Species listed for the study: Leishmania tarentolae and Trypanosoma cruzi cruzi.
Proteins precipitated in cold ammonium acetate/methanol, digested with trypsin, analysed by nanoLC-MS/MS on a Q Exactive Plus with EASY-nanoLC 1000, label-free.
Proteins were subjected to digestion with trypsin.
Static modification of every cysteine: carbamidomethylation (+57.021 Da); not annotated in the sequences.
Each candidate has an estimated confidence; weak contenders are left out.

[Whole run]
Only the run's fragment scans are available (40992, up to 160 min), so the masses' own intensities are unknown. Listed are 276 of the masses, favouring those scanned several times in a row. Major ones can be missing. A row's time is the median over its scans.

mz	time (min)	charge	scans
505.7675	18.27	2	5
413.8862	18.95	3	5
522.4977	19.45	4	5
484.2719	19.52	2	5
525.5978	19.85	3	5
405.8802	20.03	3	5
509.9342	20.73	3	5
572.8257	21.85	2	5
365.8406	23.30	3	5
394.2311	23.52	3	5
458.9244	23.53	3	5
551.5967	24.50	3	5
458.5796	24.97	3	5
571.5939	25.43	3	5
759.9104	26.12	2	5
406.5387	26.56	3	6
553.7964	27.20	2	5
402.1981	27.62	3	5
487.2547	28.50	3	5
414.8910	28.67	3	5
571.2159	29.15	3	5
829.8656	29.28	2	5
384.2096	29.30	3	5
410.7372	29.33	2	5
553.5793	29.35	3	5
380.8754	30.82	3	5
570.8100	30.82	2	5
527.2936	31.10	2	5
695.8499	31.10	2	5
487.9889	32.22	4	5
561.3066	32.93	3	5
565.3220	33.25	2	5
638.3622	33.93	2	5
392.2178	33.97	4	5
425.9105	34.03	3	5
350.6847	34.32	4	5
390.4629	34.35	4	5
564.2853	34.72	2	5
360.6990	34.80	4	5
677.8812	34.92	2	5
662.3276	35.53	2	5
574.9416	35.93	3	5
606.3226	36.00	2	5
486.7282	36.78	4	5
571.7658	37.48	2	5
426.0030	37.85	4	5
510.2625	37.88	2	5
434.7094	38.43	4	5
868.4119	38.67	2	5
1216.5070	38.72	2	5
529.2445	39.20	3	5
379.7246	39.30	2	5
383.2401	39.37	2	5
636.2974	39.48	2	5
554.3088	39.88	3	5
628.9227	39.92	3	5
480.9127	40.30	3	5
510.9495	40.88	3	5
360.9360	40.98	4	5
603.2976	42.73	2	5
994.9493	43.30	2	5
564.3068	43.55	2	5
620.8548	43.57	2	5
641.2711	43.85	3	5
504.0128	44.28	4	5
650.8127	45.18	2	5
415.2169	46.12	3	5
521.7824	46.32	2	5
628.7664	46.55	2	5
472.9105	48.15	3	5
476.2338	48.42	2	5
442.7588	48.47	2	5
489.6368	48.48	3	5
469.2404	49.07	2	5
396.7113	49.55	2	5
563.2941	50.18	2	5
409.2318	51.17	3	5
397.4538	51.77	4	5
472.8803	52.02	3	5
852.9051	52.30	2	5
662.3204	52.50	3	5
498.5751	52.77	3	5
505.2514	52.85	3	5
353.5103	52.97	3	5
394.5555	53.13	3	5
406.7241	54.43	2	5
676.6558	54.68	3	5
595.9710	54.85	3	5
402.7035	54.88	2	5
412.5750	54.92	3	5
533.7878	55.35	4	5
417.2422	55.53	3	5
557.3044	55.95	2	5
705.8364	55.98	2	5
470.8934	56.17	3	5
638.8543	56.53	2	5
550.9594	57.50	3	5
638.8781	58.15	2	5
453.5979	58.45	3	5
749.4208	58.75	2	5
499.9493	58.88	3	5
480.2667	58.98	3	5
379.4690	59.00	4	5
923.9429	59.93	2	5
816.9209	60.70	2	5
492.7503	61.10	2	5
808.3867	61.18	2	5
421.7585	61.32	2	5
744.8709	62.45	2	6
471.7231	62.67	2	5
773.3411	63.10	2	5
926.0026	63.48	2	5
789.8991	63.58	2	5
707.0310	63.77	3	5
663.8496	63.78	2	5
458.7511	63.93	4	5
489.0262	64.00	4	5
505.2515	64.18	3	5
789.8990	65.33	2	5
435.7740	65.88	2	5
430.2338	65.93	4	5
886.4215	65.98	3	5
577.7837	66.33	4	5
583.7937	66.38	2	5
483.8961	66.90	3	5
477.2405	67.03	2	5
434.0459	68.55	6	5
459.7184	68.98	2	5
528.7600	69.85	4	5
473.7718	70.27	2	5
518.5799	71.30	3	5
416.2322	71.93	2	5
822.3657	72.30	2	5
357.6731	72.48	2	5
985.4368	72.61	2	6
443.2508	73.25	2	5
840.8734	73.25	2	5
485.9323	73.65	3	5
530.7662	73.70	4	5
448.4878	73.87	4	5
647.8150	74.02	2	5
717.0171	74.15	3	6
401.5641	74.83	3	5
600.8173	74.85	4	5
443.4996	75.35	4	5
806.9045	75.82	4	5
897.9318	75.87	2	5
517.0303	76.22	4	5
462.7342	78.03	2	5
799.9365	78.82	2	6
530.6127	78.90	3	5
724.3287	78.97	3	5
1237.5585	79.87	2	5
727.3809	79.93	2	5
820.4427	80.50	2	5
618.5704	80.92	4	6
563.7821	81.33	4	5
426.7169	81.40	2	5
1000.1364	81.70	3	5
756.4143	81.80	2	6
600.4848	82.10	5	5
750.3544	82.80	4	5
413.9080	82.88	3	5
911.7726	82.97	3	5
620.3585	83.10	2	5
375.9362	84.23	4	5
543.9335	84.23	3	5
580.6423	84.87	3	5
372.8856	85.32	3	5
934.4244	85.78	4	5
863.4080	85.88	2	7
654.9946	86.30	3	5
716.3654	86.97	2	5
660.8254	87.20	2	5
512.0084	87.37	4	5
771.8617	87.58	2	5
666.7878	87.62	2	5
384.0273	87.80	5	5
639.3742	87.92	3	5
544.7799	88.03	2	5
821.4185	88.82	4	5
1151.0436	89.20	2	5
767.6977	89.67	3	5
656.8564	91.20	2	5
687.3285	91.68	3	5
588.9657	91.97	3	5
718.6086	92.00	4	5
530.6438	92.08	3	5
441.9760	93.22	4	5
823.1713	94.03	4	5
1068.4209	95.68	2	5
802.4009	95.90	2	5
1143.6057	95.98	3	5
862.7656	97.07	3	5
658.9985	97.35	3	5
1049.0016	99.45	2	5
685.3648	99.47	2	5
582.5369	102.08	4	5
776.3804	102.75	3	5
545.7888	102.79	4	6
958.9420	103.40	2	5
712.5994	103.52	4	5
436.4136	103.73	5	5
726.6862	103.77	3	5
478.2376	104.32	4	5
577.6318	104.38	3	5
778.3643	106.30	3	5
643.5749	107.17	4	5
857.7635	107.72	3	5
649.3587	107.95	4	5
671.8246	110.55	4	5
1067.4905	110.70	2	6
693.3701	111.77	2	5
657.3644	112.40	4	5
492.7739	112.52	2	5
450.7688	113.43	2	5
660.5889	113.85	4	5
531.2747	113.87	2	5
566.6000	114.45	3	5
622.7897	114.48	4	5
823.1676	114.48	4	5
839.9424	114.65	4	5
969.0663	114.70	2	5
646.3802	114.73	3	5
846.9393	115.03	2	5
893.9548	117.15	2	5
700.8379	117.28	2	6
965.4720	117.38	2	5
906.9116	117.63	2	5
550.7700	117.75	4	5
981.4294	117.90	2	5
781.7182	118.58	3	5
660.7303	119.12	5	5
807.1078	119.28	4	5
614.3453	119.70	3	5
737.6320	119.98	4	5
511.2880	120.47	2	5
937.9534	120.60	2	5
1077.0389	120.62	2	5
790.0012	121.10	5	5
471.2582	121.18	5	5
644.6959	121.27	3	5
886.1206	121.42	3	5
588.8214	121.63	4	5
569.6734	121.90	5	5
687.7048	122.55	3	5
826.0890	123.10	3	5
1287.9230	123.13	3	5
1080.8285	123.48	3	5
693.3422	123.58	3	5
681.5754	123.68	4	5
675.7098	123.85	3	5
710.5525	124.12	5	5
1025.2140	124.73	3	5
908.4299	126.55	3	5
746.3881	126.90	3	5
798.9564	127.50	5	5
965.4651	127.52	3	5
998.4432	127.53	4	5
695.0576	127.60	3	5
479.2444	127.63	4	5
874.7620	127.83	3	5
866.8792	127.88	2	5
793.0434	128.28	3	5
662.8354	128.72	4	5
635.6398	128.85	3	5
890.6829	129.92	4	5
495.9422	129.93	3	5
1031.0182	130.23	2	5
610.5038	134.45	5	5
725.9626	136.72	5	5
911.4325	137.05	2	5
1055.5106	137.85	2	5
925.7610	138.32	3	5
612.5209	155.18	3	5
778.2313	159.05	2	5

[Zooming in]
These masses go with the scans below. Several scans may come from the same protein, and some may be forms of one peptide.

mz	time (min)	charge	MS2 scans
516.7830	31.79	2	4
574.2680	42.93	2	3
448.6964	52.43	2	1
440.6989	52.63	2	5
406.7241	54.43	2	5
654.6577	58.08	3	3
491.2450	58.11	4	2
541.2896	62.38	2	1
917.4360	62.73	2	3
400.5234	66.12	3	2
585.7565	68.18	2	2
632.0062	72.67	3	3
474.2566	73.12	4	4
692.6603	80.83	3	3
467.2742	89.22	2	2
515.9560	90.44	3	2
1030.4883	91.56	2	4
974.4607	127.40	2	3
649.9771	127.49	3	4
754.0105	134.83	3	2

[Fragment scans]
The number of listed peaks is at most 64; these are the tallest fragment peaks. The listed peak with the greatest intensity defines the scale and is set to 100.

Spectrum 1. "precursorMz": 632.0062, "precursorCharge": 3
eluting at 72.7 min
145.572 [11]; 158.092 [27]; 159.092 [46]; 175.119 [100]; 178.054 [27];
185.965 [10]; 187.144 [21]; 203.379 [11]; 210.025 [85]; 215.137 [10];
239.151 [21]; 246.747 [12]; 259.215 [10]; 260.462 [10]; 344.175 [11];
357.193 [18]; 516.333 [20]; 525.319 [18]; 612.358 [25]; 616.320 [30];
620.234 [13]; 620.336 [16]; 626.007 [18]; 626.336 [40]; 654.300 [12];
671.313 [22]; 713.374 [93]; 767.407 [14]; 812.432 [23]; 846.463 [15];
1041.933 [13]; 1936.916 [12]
Ion assignments:
y1 +R	175.119
y5	616.320
y6 +P	713.374
y6^2	357.193
y7 +V	812.432
y11^2	612.358
b5	671.313
b14^2	767.407
y1-17	158.092
y2-17	344.175
p-18^3	626.007
p-17^3	626.336
W immonium	159.092
Plausible peptides: {"QQREEGVVRVPPASWR": 0.90}
From: Uncharacterized protein (LtaPh_1612200, A0A640KCQ4)

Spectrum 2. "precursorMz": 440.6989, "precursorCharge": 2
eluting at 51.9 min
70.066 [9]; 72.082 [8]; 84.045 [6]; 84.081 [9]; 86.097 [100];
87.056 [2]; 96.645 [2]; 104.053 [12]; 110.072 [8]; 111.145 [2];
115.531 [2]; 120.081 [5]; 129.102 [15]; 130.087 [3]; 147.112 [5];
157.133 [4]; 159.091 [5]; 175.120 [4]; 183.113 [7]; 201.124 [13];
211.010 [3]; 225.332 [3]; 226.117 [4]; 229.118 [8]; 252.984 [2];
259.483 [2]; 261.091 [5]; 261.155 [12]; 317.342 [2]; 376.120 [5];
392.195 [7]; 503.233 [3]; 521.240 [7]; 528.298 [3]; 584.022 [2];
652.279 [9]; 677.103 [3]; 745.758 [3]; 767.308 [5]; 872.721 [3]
Ion assignments:
y1 +K	147.112
y2 +N	261.155
y3 +M	392.195
y4 +E	521.240
y5 +M	652.279
y6 +D	767.308
b2 +LD	229.118
y1-18	129.102
y1-17	130.087
y4-18	503.233
a2	201.124
internal ME	261.091
internal DME	376.120
E-18 immonium	84.045
K-17 immonium	84.081
L/I immonium	86.097
N immonium	87.056
M immonium	104.053
Plausible peptides: {"LDMEMNK": 0.50, "IDMEMNK": 0.50}
The I/L forms fit the peaks equally well.
From: Uncharacterized protein (LtaPh_1612200, A0A640KCQ4)

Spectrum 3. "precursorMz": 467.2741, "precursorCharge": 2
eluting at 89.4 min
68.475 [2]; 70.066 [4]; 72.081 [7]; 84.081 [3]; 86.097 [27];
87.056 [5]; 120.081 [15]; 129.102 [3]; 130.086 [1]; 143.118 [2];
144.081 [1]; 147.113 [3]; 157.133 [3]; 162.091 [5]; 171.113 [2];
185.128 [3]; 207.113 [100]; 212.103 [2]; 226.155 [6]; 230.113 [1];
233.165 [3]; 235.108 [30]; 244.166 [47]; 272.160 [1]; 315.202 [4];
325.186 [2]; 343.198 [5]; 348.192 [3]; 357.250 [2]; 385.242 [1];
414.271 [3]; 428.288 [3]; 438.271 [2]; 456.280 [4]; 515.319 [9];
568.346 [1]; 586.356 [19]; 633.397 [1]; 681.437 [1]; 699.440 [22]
Ion assignments:
y1 +K	147.113
y2 +P	244.166
y3 +L	357.250
y4 +G	414.271
y5 +T	515.319
y6 +A	586.356
y7 +L	699.440
b2 +SF	235.108
b3 +L	348.192
y1-18	129.102
y1-17	130.086
y2-18	226.155
y6-18	568.346
a2	207.113
internal GL-28	143.118
internal LA-28	157.133
internal GL	171.113
internal LA	185.128
internal ATG-18	212.103
internal ATG	230.113
internal TGL	272.160
internal LATG	343.198
P immonium	70.066
K-17 immonium	84.081
L/I immonium	86.097
F immonium	120.081
Plausible peptides: {"SFLATGLPK": 0.99}
From: Uncharacterized protein (LtaPh_1612200, A0A640KCQ4)

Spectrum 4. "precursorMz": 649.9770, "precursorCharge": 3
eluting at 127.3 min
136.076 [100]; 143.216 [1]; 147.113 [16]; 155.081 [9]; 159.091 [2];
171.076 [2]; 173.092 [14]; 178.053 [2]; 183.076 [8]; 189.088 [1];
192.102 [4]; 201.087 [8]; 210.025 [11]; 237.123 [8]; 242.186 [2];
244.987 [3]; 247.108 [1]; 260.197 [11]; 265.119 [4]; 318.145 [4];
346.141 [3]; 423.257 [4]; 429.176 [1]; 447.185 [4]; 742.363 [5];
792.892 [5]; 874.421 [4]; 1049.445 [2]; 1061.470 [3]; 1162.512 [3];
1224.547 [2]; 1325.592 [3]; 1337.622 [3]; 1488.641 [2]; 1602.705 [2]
Ion assignments:
y1 +K	147.113
y2 +L	260.197
y3 +Y	423.257
y11^2	742.363
y12^2 +T	792.892
y13^2 +Y	874.421
b2 +EA	201.087
y2-18	242.186
b2-18	183.076
b3-18	346.141
b4-18	447.185
a2	173.092
internal TS-18	171.076
internal TS	189.088
internal YT-28	237.123
internal YT-18	247.108
internal YT	265.119
Y immonium	136.076
W immonium	159.091
Plausible peptides: {"EAYTSEEWREMLYLK": 0.90}
From: Uncharacterized protein (LtaPh_1612200, A0A640KCQ4)

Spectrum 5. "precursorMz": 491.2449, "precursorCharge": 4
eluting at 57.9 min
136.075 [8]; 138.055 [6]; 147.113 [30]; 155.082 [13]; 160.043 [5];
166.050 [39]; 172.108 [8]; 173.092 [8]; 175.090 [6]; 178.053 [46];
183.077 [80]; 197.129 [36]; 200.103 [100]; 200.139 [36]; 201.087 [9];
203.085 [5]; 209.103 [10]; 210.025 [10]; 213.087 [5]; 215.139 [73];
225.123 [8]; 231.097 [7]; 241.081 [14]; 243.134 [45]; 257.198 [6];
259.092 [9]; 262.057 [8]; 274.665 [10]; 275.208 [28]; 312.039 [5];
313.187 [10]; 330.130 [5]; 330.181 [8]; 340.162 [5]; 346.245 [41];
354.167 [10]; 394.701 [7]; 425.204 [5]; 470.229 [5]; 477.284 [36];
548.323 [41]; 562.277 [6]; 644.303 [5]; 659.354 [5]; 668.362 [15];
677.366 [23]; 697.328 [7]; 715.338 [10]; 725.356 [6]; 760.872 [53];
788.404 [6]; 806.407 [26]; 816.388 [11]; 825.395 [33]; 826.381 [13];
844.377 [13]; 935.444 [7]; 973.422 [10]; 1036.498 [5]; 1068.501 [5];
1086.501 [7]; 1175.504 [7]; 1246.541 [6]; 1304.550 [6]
Ion assignments:
y1 +K	147.113
y2 +K	275.208
y3 +A	346.245
y4 +M	477.284
y5 +A	548.323
y5^2	274.665
y6 +E	677.366
y7 +E	806.407
y8 +E	935.444
y9 +T	1036.498
y12^2 +ERQ	725.356
y13^2 +A	760.872
y14^2 +E	825.395
b2 +AQ	200.103
b3 +L	313.187
b15^2	844.377
y2-18	257.198
y6-18	659.354
y6-18^2	330.181
y7-18	788.404
y7-18^2	394.701
y14-18^2	816.388
b2-17	183.077
b4-17	425.204
a2	172.108
internal EA-28	173.092
internal AM-28	175.090
internal AK	200.139
internal EA	201.087
internal AM	203.085
internal TE-18	213.087
internal LE-28	215.139
internal LE-18	225.123
internal TE	231.097
internal EE-18	241.081
internal LE	243.134
internal EE	259.092
internal EAE	330.130
Plausible peptides: {"AQLEAERQTEEEAMAKK": 0.99}
From: Uncharacterized protein (LtaPh_1612200, A0A640KCQ4)

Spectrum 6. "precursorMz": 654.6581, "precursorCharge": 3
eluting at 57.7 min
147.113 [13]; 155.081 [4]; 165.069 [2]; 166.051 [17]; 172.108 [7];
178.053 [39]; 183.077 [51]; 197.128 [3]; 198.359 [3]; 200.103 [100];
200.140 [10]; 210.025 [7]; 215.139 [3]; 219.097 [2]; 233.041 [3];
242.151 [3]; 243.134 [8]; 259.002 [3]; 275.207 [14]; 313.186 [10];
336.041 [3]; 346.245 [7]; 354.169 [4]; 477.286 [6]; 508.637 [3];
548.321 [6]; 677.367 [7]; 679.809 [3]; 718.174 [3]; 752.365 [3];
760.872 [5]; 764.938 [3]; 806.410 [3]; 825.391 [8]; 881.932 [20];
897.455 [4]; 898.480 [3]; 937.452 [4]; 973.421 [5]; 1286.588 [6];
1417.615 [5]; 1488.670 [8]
Same neutral mass as scan 5, at another charge and at about the same time. The peaks in common include scan 5's y2, y3, y4, y5, y6, y7, y13^2 and y14^2.
Ion assignments:
y1 +K	147.113
y2 +K	275.207
y3 +A	346.245
y4 +M	477.286
y5 +A	548.321
y6 +E	677.367
y7 +E	806.410
y13^2	760.872
y14^2 +E	825.391
y15^2 +L	881.932
b2 +AQ	200.103
b3 +L	313.186
y13-17^2	752.365
y16-17^2	937.452
b2-17	183.077
a2	172.108
internal AK	200.140
internal LE-28	215.139
internal QL	242.151
internal LE	243.134
Plausible peptides: {"AQLEAERQTEEEAMAKK": 0.99}
From: Uncharacterized protein (LtaPh_1612200, A0A640KCQ4)

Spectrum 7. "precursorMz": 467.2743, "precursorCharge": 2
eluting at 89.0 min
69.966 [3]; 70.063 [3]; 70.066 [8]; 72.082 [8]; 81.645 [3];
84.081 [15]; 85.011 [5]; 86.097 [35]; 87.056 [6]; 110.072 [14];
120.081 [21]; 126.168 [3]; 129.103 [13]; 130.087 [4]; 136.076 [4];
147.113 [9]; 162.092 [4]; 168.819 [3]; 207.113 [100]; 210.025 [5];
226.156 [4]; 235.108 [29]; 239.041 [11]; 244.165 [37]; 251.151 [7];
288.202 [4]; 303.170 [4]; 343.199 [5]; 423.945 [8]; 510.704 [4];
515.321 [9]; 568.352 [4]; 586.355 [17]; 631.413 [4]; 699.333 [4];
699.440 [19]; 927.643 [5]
The same precursor as scan 3 and at about the same time. The peaks in common include that scan's b2, y1, y2, y5, y6 and y7.
Ion assignments:
y1 +K	147.113
y2 +P	244.165
y5 +TGL	515.321
y6 +A	586.355
y7 +L	699.440
b2 +SF	235.108
y1-18	129.103
y1-17	130.087
y2-18	226.156
y6-18	568.352
a2	207.113
internal LATG	343.199
P immonium	70.066
K-17 immonium	84.081
L/I immonium	86.097
F immonium	120.081
Plausible peptides: {"SFLATGLPK": 0.99}
From: Uncharacterized protein (LtaPh_1612200, A0A640KCQ4)

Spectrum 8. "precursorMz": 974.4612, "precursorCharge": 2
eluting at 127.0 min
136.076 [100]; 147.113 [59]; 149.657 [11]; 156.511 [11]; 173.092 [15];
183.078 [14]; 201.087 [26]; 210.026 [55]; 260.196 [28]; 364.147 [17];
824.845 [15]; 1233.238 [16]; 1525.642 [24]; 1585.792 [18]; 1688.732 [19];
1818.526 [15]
The same neutral mass as scan 4, at another charge and at about the same time. The peaks in common include that scan's b2, y1 and y2.
Ion assignments:
y1 +K	147.113
y2 +L	260.196
b2 +EA	201.087
b3 +Y	364.147
b12	1525.642
b13 +Y	1688.732
b2-18	183.078
a2	173.092
Y immonium	136.076
Plausible peptides: {"EAYTSEEWREMLYLK": 0.90}
From: Uncharacterized protein (LtaPh_1612200, A0A640KCQ4)

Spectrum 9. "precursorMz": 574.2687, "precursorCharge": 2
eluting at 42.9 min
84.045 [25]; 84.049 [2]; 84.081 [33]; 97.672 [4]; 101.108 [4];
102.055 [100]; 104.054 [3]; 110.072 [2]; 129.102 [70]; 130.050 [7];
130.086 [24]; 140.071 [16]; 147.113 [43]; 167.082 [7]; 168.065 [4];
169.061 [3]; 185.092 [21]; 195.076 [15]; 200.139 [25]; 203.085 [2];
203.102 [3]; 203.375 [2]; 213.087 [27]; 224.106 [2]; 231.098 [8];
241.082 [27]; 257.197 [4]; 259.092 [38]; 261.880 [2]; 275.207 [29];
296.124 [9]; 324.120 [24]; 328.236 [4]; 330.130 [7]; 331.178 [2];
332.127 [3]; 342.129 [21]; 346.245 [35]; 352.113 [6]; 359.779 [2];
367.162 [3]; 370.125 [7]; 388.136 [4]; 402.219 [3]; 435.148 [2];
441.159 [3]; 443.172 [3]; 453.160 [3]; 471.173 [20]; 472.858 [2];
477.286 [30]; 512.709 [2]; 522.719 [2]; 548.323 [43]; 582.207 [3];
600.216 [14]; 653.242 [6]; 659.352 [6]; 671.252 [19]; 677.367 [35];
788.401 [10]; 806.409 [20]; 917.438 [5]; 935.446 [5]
Relative to scan 5, the neutral mass is about 814.43 Da lighter. The peaks in common include that scan's y1, y2, y3, y4, y5, y6, y7 and y8.
Ion assignments:
y1 +K	147.113
y2 +K	275.207
y3 +A	346.245
y4 +M	477.286
y5 +A	548.323
y6 +E	677.367
y7 +E	806.409
y8 +E	935.446
b2 +(pyro)-QT	213.087
b3 +E	342.129
b4 +E	471.173
b5 +E	600.216
b6 +A	671.252
y1-18	129.102
y1-17	130.086
y2-18	257.197
y3-18	328.236
y6-18	659.352
y7-18	788.401
y8-18	917.438
b2-18	195.076
b3-18	324.120
b4-18	453.160
b5-18	582.207
b6-18	653.242
a1	84.045
a2	185.092
internal AK	200.139
internal AM	203.085
internal TE-28	203.102
internal TE	231.098
internal EE-18	241.082
internal EE	259.092
internal EEA	330.130
internal MAK	331.178
internal EAM	332.127
internal EEE-18	370.125
internal EEE	388.136
internal AMAK	402.219
K-17 immonium	84.081
K immonium	101.108
E immonium	102.055
M immonium	104.054
Plausible peptides: {"(pyro)-QTEEEAMAKK": 0.99}
From: Uncharacterized protein (LtaPh_1612200, A0A640KCQ4)

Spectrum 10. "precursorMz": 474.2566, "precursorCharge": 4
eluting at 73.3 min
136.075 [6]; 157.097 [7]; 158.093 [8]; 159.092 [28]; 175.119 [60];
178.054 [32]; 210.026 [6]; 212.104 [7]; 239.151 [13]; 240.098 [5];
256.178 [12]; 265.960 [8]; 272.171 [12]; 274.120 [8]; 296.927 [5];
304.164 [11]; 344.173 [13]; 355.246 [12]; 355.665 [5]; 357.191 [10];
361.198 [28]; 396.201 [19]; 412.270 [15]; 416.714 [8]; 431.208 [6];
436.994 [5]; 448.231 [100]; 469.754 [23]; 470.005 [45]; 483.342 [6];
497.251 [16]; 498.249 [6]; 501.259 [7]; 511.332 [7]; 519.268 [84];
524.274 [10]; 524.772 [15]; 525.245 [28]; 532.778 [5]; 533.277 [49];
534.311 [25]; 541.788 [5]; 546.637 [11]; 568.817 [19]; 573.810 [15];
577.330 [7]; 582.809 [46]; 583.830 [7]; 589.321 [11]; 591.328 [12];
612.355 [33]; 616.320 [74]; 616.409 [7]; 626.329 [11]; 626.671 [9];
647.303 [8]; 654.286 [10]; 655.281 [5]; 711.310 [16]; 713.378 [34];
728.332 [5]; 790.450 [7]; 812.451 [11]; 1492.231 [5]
Same neutral mass as scan 1, at another charge. Shared peaks include that scan's y1, y5, y6, y6^2 and y11^2.
Ion assignments:
y1 +R	175.119
y2 +W	361.198
y3 +S	448.231
y4 +A	519.268
y5 +P	616.320
y6 +P	713.378
y6^2	357.191
y7 +V	812.451
y9^2 +VR	534.311
y11^2 +GV	612.355
y14^3 +REE	546.637
y15^3 +Q	589.321
b6	728.332
b9^2 +VVR	541.788
b10^2 +V	591.328
y1-17	158.093
y2-17	344.173
y3-17	431.208
y4-18	501.259
b2-17	240.098
b3-17	396.201
b4-17	525.245
b5-17	654.286
b6-17	711.310
b6-18^2	355.665
b9-18^2	532.778
b9-17^2	533.277
b10-17^2	582.809
p-18^4	469.754
p-17^4	470.005
internal GV	157.097
internal VR	256.178
internal SW	274.120
internal VVR	355.246
internal GVVR	412.270
W immonium	159.092
Plausible peptides: {"QQREEGVVRVPPASWR": 0.99}
From: Uncharacterized protein (LtaPh_1612200, A0A640KCQ4)

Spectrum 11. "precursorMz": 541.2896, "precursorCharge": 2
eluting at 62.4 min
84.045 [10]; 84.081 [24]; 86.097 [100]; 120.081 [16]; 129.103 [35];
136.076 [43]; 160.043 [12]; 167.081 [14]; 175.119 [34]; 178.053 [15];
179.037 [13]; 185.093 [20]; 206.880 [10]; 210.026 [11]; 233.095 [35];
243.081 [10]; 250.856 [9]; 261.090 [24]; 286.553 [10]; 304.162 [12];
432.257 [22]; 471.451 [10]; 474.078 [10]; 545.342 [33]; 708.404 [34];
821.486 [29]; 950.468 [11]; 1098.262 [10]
Ion assignments:
y1 +R	175.119
y2 +E	304.162
y3 +K	432.257
y4 +L	545.342
y5 +Y	708.404
y6 +L	821.486
b2 +EM	261.090
b2-18	243.081
a2	233.095
E-18 immonium	84.045
K-17 immonium	84.081
L/I immonium	86.097
Y immonium	136.076
Plausible peptides: {"EMLYLKER": 0.99}
From: Uncharacterized protein (LtaPh_1612200, A0A640KCQ4)

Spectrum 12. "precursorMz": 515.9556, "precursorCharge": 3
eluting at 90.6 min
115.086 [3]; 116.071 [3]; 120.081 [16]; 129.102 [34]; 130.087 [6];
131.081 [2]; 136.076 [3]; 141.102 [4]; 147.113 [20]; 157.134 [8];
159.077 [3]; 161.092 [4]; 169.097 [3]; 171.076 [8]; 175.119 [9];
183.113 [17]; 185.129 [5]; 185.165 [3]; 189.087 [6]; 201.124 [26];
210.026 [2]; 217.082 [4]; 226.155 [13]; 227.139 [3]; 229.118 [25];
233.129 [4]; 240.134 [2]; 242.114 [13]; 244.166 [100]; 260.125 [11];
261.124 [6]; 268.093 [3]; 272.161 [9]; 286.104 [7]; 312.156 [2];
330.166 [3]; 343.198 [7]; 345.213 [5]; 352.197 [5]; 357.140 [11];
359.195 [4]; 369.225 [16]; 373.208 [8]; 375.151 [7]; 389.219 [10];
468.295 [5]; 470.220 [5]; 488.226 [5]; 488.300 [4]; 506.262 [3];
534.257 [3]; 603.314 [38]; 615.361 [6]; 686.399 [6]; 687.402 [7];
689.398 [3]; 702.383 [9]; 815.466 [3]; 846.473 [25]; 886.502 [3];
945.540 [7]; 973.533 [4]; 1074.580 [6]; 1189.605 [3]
Ion assignments:
y1 +K	147.113
y2 +P	244.166
y3 +D	359.195
y7	846.473
y8 +V	945.540
b2 +LD	229.118
b3 +T	330.166
y1-18	129.102
y1-17	130.087
y2-18	226.155
y2-17	227.139
b3-18	312.156
b5-18	470.220
a2	201.124
internal TSA-18	242.114
internal TSA	260.125
internal SAI	272.161
internal KVD	343.198
internal TSAI	373.208
internal DTSA	375.151
internal PYK	389.219
internal YKVD	506.262
internal PYKVD	603.314
Y immonium	136.076
Plausible peptides: {"LDTSAIVPYKVDPK": 0.50, "IDTSAIVPYKVDPK": 0.50}
The I/L forms fit the peaks equally well.
From: Uncharacterized protein (LtaPh_1612200, A0A640KCQ4)
Probable second peptide in the scan: IKTFAQPAAFVPPR (3+, m/z 514.96): y1 175.119, y3 369.225, y4 468.295, y5 615.361, y6 686.399, b6 689.398

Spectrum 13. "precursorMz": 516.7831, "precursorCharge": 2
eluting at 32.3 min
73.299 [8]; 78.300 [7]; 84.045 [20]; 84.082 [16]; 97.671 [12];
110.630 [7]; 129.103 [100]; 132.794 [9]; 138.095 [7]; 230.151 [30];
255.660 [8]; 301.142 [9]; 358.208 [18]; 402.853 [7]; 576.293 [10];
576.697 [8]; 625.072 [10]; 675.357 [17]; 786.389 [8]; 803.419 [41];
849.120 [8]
Ion assignments:
y4	576.293
y5 +V	675.357
y6 +Q	803.419
b2 +TK	230.151
b3 +Q	358.208
y6-17	786.389
Q-17 immonium	84.045
K-17 immonium	84.082
Plausible peptides: {"TKQVTNWR": 0.90}
From: Uncharacterized protein (LtaPh_1612200, A0A640KCQ4)

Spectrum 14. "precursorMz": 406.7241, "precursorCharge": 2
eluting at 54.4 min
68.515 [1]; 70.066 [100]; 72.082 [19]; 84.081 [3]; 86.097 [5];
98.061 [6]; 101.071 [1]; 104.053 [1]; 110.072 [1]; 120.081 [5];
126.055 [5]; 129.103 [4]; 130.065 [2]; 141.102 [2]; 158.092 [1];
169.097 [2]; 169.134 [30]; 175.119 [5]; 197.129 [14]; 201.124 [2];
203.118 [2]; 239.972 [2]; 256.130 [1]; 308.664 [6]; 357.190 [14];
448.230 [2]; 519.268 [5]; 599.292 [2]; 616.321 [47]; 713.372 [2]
Relative to scan 1, this peptide measures about 1081.56 Da lighter. The peaks in common include that scan's y1, y5, y6 and y6^2.
Ion assignments:
y1 +R	175.119
y3 +SW	448.230
y4 +A	519.268
y5 +P	616.321
y5^2	308.664
y6 +P	713.372
y6^2	357.190
b2 +VP	197.129
y1-17	158.092
y5-17	599.292
a2	169.134
internal PA-28	141.102
internal PA	169.097
internal PAS	256.130
P immonium	70.066
V immonium	72.082
Plausible peptides: {"VPPASWR": 0.99}
From: Uncharacterized protein (LtaPh_1612200, A0A640KCQ4)

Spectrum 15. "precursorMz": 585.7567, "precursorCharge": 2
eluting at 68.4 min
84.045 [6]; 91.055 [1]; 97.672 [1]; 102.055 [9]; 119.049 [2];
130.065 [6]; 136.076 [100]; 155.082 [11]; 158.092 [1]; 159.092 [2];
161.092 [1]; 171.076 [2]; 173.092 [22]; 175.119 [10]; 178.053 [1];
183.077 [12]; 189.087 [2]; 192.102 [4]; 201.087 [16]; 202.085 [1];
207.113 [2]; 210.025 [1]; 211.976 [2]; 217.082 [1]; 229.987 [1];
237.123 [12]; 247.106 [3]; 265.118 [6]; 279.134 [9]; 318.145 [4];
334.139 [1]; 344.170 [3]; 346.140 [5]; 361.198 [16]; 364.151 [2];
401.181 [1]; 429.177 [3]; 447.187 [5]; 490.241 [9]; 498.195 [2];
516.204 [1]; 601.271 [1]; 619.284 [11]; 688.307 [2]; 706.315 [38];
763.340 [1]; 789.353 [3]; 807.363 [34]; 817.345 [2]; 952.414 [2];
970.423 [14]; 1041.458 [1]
Ion assignments:
y1 +R	175.119
y2 +W	361.198
y3 +E	490.241
y4 +E	619.284
y5 +S	706.315
y6 +T	807.363
y7 +Y	970.423
y8 +A	1041.458
b2 +EA	201.087
b3 +Y	364.151
y1-17	158.092
y2-17	344.170
y4-18	601.271
y5-18	688.307
y6-18	789.353
y7-18	952.414
b2-18	183.077
b3-18	346.140
b4-18	447.187
a1	102.055
a2	173.092
internal TS-28	161.092
internal TS-18	171.076
internal TS	189.087
internal SE	217.082
internal YT-28	237.123
internal YT-18	247.106
internal YT	265.118
E-18 immonium	84.045
Y immonium	136.076
W immonium	159.092
Plausible peptides: {"EAYTSEEWR": 0.99}
From: Uncharacterized protein (LtaPh_1612200, A0A640KCQ4)

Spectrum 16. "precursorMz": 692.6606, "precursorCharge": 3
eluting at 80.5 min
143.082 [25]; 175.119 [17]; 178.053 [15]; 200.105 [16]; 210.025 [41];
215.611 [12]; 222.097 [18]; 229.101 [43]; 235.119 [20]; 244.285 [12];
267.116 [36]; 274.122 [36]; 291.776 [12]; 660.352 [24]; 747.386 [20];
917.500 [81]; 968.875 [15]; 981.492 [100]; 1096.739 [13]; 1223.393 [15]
Ion assignments:
y1 +R	175.119
y5	660.352
y6 +S	747.386
y8 +PH	981.492
b2 +AA	143.082
b3 +M	274.122
y8-64	917.500
Plausible peptides: {"AAMYTGDAQSVPHSPLQM(ox)R": 0.90}
From: Uncharacterized protein (LtaPh_1612200, A0A640KCQ4)

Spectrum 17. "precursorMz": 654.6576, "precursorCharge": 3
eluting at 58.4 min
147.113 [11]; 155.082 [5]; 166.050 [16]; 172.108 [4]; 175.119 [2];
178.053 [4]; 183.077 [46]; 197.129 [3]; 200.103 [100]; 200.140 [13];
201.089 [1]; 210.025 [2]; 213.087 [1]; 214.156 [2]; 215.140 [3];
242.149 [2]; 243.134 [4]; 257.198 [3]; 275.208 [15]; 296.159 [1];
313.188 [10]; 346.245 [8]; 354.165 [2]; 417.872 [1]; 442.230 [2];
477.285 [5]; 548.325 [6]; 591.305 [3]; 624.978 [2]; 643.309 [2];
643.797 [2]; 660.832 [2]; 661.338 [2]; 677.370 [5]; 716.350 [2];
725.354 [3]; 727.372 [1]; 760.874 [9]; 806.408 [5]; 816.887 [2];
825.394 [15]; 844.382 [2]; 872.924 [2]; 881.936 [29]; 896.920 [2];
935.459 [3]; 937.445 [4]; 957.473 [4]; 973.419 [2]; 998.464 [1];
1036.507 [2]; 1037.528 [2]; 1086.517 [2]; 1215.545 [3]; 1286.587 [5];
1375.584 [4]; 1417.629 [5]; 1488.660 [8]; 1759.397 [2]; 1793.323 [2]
Same neutral mass as scan 5, at another charge and at about the same time. The peaks in common include scan 5's y5, y6, y7, y8, y9, y12^2, y13^2 and y14^2.
Ion assignments:
y1 +K	147.113
y2 +K	275.208
y3 +A	346.245
y4 +M	477.285
y5 +A	548.325
y6 +E	677.370
y7 +E	806.408
y8 +E	935.459
y9 +T	1036.507
y11^2 +RQ	660.832
y12^2 +E	725.354
y13^2 +A	760.874
y14^2 +E	825.394
y15^2 +L	881.936
b2 +AQ	200.103
b3 +L	313.188
b4 +E	442.230
b11^2	643.309
b15^2	844.382
y2-18	257.198
y12-18^2	716.350
y14-17^2	816.887
y15-18^2	872.924
y16-17^2	937.445
b2-17	183.077
b3-17	296.159
a2	172.108
internal AK	200.140
internal EA	201.089
internal QL-28	214.156
internal LE-28	215.140
internal QL	242.149
internal LE	243.134
y11^2+i	661.338
Plausible peptides: {"AQLEAERQTEEEAMAKK": 0.99}
From: Uncharacterized protein (LtaPh_1612200, A0A640KCQ4)

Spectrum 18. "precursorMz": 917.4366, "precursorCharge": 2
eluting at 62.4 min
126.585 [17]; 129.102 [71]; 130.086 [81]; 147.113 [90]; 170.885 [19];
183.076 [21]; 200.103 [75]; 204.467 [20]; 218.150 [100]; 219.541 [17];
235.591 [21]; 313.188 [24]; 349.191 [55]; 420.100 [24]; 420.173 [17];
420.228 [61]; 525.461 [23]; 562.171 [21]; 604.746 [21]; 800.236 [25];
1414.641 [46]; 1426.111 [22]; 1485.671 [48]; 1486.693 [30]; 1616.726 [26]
Relative to scan 5, this peptide measures about 128.09 Da lighter. Recurring here: scan 5's b2, b3 and y1. Shifted by that mass: that scan's y3 to 218.150 (y2 here), y4 to 349.191 (y3 here), y5 to 420.228 (y4 here).
Ion assignments:
y1 +K	147.113
y2 +A	218.150
y3 +M	349.191
y4 +A	420.228
b2 +AQ	200.103
b3 +L	313.188
b12	1414.641
b13 +A	1485.671
b14 +M	1616.726
y1-18	129.102
y1-17	130.086
b2-17	183.076
Plausible peptides: {"AQLEAERQTEEEAMAK": 0.90}
From: Uncharacterized protein (LtaPh_1612200, A0A640KCQ4)

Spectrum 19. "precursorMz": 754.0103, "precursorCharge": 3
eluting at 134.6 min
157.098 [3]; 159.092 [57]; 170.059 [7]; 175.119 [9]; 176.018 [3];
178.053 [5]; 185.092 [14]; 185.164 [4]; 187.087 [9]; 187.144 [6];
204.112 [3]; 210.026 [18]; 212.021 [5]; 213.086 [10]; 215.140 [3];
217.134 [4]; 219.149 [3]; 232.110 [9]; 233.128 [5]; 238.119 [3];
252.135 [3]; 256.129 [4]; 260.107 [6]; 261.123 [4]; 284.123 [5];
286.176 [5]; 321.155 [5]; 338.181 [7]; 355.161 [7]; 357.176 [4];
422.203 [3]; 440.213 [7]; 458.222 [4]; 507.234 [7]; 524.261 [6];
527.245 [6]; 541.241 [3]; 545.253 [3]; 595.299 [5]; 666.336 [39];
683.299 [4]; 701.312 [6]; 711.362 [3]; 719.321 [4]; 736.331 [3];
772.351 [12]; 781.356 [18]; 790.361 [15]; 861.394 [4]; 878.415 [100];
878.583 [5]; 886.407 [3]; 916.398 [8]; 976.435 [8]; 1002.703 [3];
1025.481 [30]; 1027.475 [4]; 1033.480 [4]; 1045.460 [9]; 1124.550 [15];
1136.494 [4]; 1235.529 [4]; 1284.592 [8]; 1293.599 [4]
Ion assignments:
y1 +R	175.119
y2 +Y	338.181
y3 +W	524.261
y4 +A	595.299
y5 +A	666.336
y6 +D	781.356
y7 +P	878.415
y8 +F	1025.481
y9 +V	1124.550
y10 +C	1284.592
b2 +SP	185.092
b3 +A	256.129
b4 +T	357.176
b5 +T	458.222
b6 +S	545.253
b8 +SS	719.321
b9 +A	790.361
b10 +W	976.435
b12 +CV	1235.529
y2-17	321.155
y3-17	507.234
y7-17	861.394
b3-18	238.119
b5-18	440.213
b6-18	527.245
b8-18	701.312
b9-18	772.351
a2	157.098
internal PD	213.086
internal CV-28	232.110
internal CV	260.107
internal PDA	284.123
internal PDAA	355.161
internal PDAAW	541.241
W immonium	159.092
Plausible peptides: {"SPATTSSSAWCVFPDAAWYR": 0.99}
From: Uncharacterized protein (LtaPh_1612200, A0A640KCQ4)

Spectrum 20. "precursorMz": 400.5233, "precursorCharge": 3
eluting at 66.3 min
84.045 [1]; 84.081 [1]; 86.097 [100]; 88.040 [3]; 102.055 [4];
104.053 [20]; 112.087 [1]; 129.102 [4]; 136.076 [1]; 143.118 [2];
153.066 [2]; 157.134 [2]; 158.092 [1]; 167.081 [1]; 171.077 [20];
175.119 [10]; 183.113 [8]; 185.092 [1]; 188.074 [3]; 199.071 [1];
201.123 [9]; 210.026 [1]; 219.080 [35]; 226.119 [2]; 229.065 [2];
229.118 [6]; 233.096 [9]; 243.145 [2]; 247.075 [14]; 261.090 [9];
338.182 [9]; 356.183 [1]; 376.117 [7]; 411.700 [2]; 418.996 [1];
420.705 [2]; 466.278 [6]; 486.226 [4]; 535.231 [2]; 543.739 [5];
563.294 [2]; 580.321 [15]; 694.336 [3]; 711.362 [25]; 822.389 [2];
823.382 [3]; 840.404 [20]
Ion assignments:
y1 +R	175.119
y2 +Y	338.182
y3 +K	466.278
y4 +N	580.321
y5 +M	711.362
y5^2	356.183
y6 +E	840.404
y6^2	420.705
y7^2 +M	486.226
y8^2 +D	543.739
b2 +LD	229.118
y1-17	158.092
y4-17	563.294
y5-17	694.336
y6-18	822.389
y6-17	823.382
y6-18^2	411.700
y8-17^2	535.231
a2	201.123
internal DM-28	219.080
internal ME-28	233.096
internal NK	243.145
internal DM	247.075
internal ME	261.090
internal DME	376.117
E-18 immonium	84.045
K-17 immonium	84.081
L/I immonium	86.097
D immonium	88.040
E immonium	102.055
M immonium	104.053
R-17 immonium	112.087
Y immonium	136.076
Plausible peptides: {"LDMEMNKYR": 0.50, "IDMEMNKYR": 0.50}
The I/L forms fit the peaks equally well.
From: Uncharacterized protein (LtaPh_1612200, A0A640KCQ4)

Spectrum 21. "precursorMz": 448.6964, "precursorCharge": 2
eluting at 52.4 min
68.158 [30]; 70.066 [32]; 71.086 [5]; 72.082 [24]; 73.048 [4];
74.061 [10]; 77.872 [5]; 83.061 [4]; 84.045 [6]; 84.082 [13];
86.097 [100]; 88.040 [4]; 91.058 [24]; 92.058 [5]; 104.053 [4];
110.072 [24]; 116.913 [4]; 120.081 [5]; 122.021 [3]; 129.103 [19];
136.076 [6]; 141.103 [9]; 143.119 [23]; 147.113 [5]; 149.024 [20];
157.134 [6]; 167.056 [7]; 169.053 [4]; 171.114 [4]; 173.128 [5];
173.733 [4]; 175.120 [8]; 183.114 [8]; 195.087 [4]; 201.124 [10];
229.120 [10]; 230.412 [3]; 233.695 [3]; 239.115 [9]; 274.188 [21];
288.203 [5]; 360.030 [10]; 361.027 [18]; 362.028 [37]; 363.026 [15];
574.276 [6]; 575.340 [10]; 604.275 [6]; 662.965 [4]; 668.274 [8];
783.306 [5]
Ion assignments:
y1 +K	147.113
y5	668.274
y6 +D	783.306
b2 +LD	229.120
y1-18	129.103
y5-64	604.275
a2	201.124
E-18 immonium	84.045
K-17 immonium	84.082
L/I immonium	86.097
D immonium	88.040
M immonium	104.053
Plausible peptides: {"LDMEM(ox)NK": 0.50, "LDM(ox)EMNK": 0.20, "IDM(ox)EMNK": 0.20}
From: Uncharacterized protein (LtaPh_1612200, A0A640KCQ4)

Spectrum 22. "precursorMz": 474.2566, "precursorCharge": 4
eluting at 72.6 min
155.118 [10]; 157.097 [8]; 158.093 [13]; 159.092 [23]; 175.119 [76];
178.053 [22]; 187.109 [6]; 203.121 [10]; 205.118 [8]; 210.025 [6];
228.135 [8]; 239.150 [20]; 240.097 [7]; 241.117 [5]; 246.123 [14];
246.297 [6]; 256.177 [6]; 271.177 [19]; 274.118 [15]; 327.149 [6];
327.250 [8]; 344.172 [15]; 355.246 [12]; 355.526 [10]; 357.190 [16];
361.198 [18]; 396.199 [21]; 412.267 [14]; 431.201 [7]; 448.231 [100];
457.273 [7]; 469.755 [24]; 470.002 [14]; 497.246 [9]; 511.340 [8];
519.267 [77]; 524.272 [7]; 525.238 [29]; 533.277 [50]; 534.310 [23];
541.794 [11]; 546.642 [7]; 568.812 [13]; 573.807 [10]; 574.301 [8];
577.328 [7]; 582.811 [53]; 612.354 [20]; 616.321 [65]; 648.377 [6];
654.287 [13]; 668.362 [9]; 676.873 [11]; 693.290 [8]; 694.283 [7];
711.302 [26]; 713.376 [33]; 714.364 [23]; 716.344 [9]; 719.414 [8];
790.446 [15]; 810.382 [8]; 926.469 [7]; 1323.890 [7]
The same precursor as scan 10. Recurring here: scan 10's y3, y4, y5, y6, y6^2, y9^2, y11^2 and y14^3.
Ion assignments:
y1 +R	175.119
y2 +W	361.198
y3 +S	448.231
y4 +A	519.267
y5 +P	616.321
y6 +P	713.376
y6^2	357.190
y9^2 +VRV	534.310
y11^2 +GV	612.354
y12^2 +E	676.873
y14^3 +RE	546.642
b8	926.469
b9^2 +R	541.794
y1-17	158.093
y2-17	344.172
y3-17	431.201
y12-17^2	668.362
b2-17	240.097
b3-17	396.199
b4-17	525.238
b5-17	654.287
b5-18^2	327.149
b6-17	711.302
b7-17	810.382
b9-17^2	533.277
b10-17^2	582.811
p-18^4	469.755
p-17^4	470.002
internal GV	157.097
internal SW-28	246.123
internal VR	256.177
internal SW	274.118
internal VVR	355.246
internal GVVR	412.267
W immonium	159.092
Plausible peptides: {"QQREEGVVRVPPASWR": 0.99}
From: Uncharacterized protein (LtaPh_1612200, A0A640KCQ4)

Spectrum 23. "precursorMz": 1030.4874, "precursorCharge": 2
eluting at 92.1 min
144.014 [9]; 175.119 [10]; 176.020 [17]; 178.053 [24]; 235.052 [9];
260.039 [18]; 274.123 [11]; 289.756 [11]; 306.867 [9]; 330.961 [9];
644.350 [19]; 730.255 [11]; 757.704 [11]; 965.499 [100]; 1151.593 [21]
Against scan 16, this peptide measures about 16.00 Da lighter. Recurring here: scan 16's b3 and y1. Shifted by that mass: that scan's y5 to 644.350, y8 to 965.499.
Ion assignments:
y1 +R	175.119
y5	644.350
y8 +PHS	965.499
y10 +SV	1151.593
b3 +AAM	274.123
Plausible peptides: {"AAMYTGDAQSVPHSPLQMR": 0.90}
From: Uncharacterized protein (LtaPh_1612200, A0A640KCQ4)

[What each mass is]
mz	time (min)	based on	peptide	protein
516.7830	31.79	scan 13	TKQVTNWR	Uncharacterized protein (A0A640KCQ4)
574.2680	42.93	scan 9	(pyro)-QTEEEAMAKK	Uncharacterized protein (A0A640KCQ4)
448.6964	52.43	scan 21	LDMEM(ox)NK (site uncertain)	Uncharacterized protein (A0A640KCQ4)
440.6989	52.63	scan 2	LDMEMNK (I or L uncertain)	Uncharacterized protein (A0A640KCQ4)
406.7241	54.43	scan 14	VPPASWR	Uncharacterized protein (A0A640KCQ4)
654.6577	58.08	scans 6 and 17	AQLEAERQTEEEAMAKK	Uncharacterized protein (A0A640KCQ4)
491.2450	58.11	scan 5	AQLEAERQTEEEAMAKK	Uncharacterized protein (A0A640KCQ4)
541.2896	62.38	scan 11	EMLYLKER	Uncharacterized protein (A0A640KCQ4)
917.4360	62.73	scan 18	AQLEAERQTEEEAMAK	Uncharacterized protein (A0A640KCQ4)
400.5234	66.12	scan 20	LDMEMNKYR (I or L uncertain)	Uncharacterized protein (A0A640KCQ4)
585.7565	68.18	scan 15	EAYTSEEWR	Uncharacterized protein (A0A640KCQ4)
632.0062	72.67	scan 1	QQREEGVVRVPPASWR	Uncharacterized protein (A0A640KCQ4)
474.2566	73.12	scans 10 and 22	QQREEGVVRVPPASWR	Uncharacterized protein (A0A640KCQ4)
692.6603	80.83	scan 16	AAMYTGDAQSVPHSPLQM(ox)R	Uncharacterized protein (A0A640KCQ4)
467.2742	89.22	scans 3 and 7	SFLATGLPK	Uncharacterized protein (A0A640KCQ4)
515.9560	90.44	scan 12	LDTSAIVPYKVDPK (I or L uncertain)	Uncharacterized protein (A0A640KCQ4)
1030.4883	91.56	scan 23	AAMYTGDAQSVPHSPLQMR	Uncharacterized protein (A0A640KCQ4)
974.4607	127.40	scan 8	EAYTSEEWREMLYLK	Uncharacterized protein (A0A640KCQ4)
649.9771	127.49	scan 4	EAYTSEEWREMLYLK	Uncharacterized protein (A0A640KCQ4)
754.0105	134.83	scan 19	SPATTSSSAWCVFPDAAWYR	Uncharacterized protein (A0A640KCQ4)

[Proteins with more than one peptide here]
- Scans 1, 2, 3, 4, 5, 6, 7, 8, 9, 10, 11, 12, 13, 14, 15, 16, 17, 18, 19, 20, 21, 22 and 23: 15 peptides of Uncharacterized protein (LtaPh_1612200, A0A640KCQ4). These scans cover residues 447-474, 476-513, 522-547, 556-572 and 577-596 of its 1813 residues.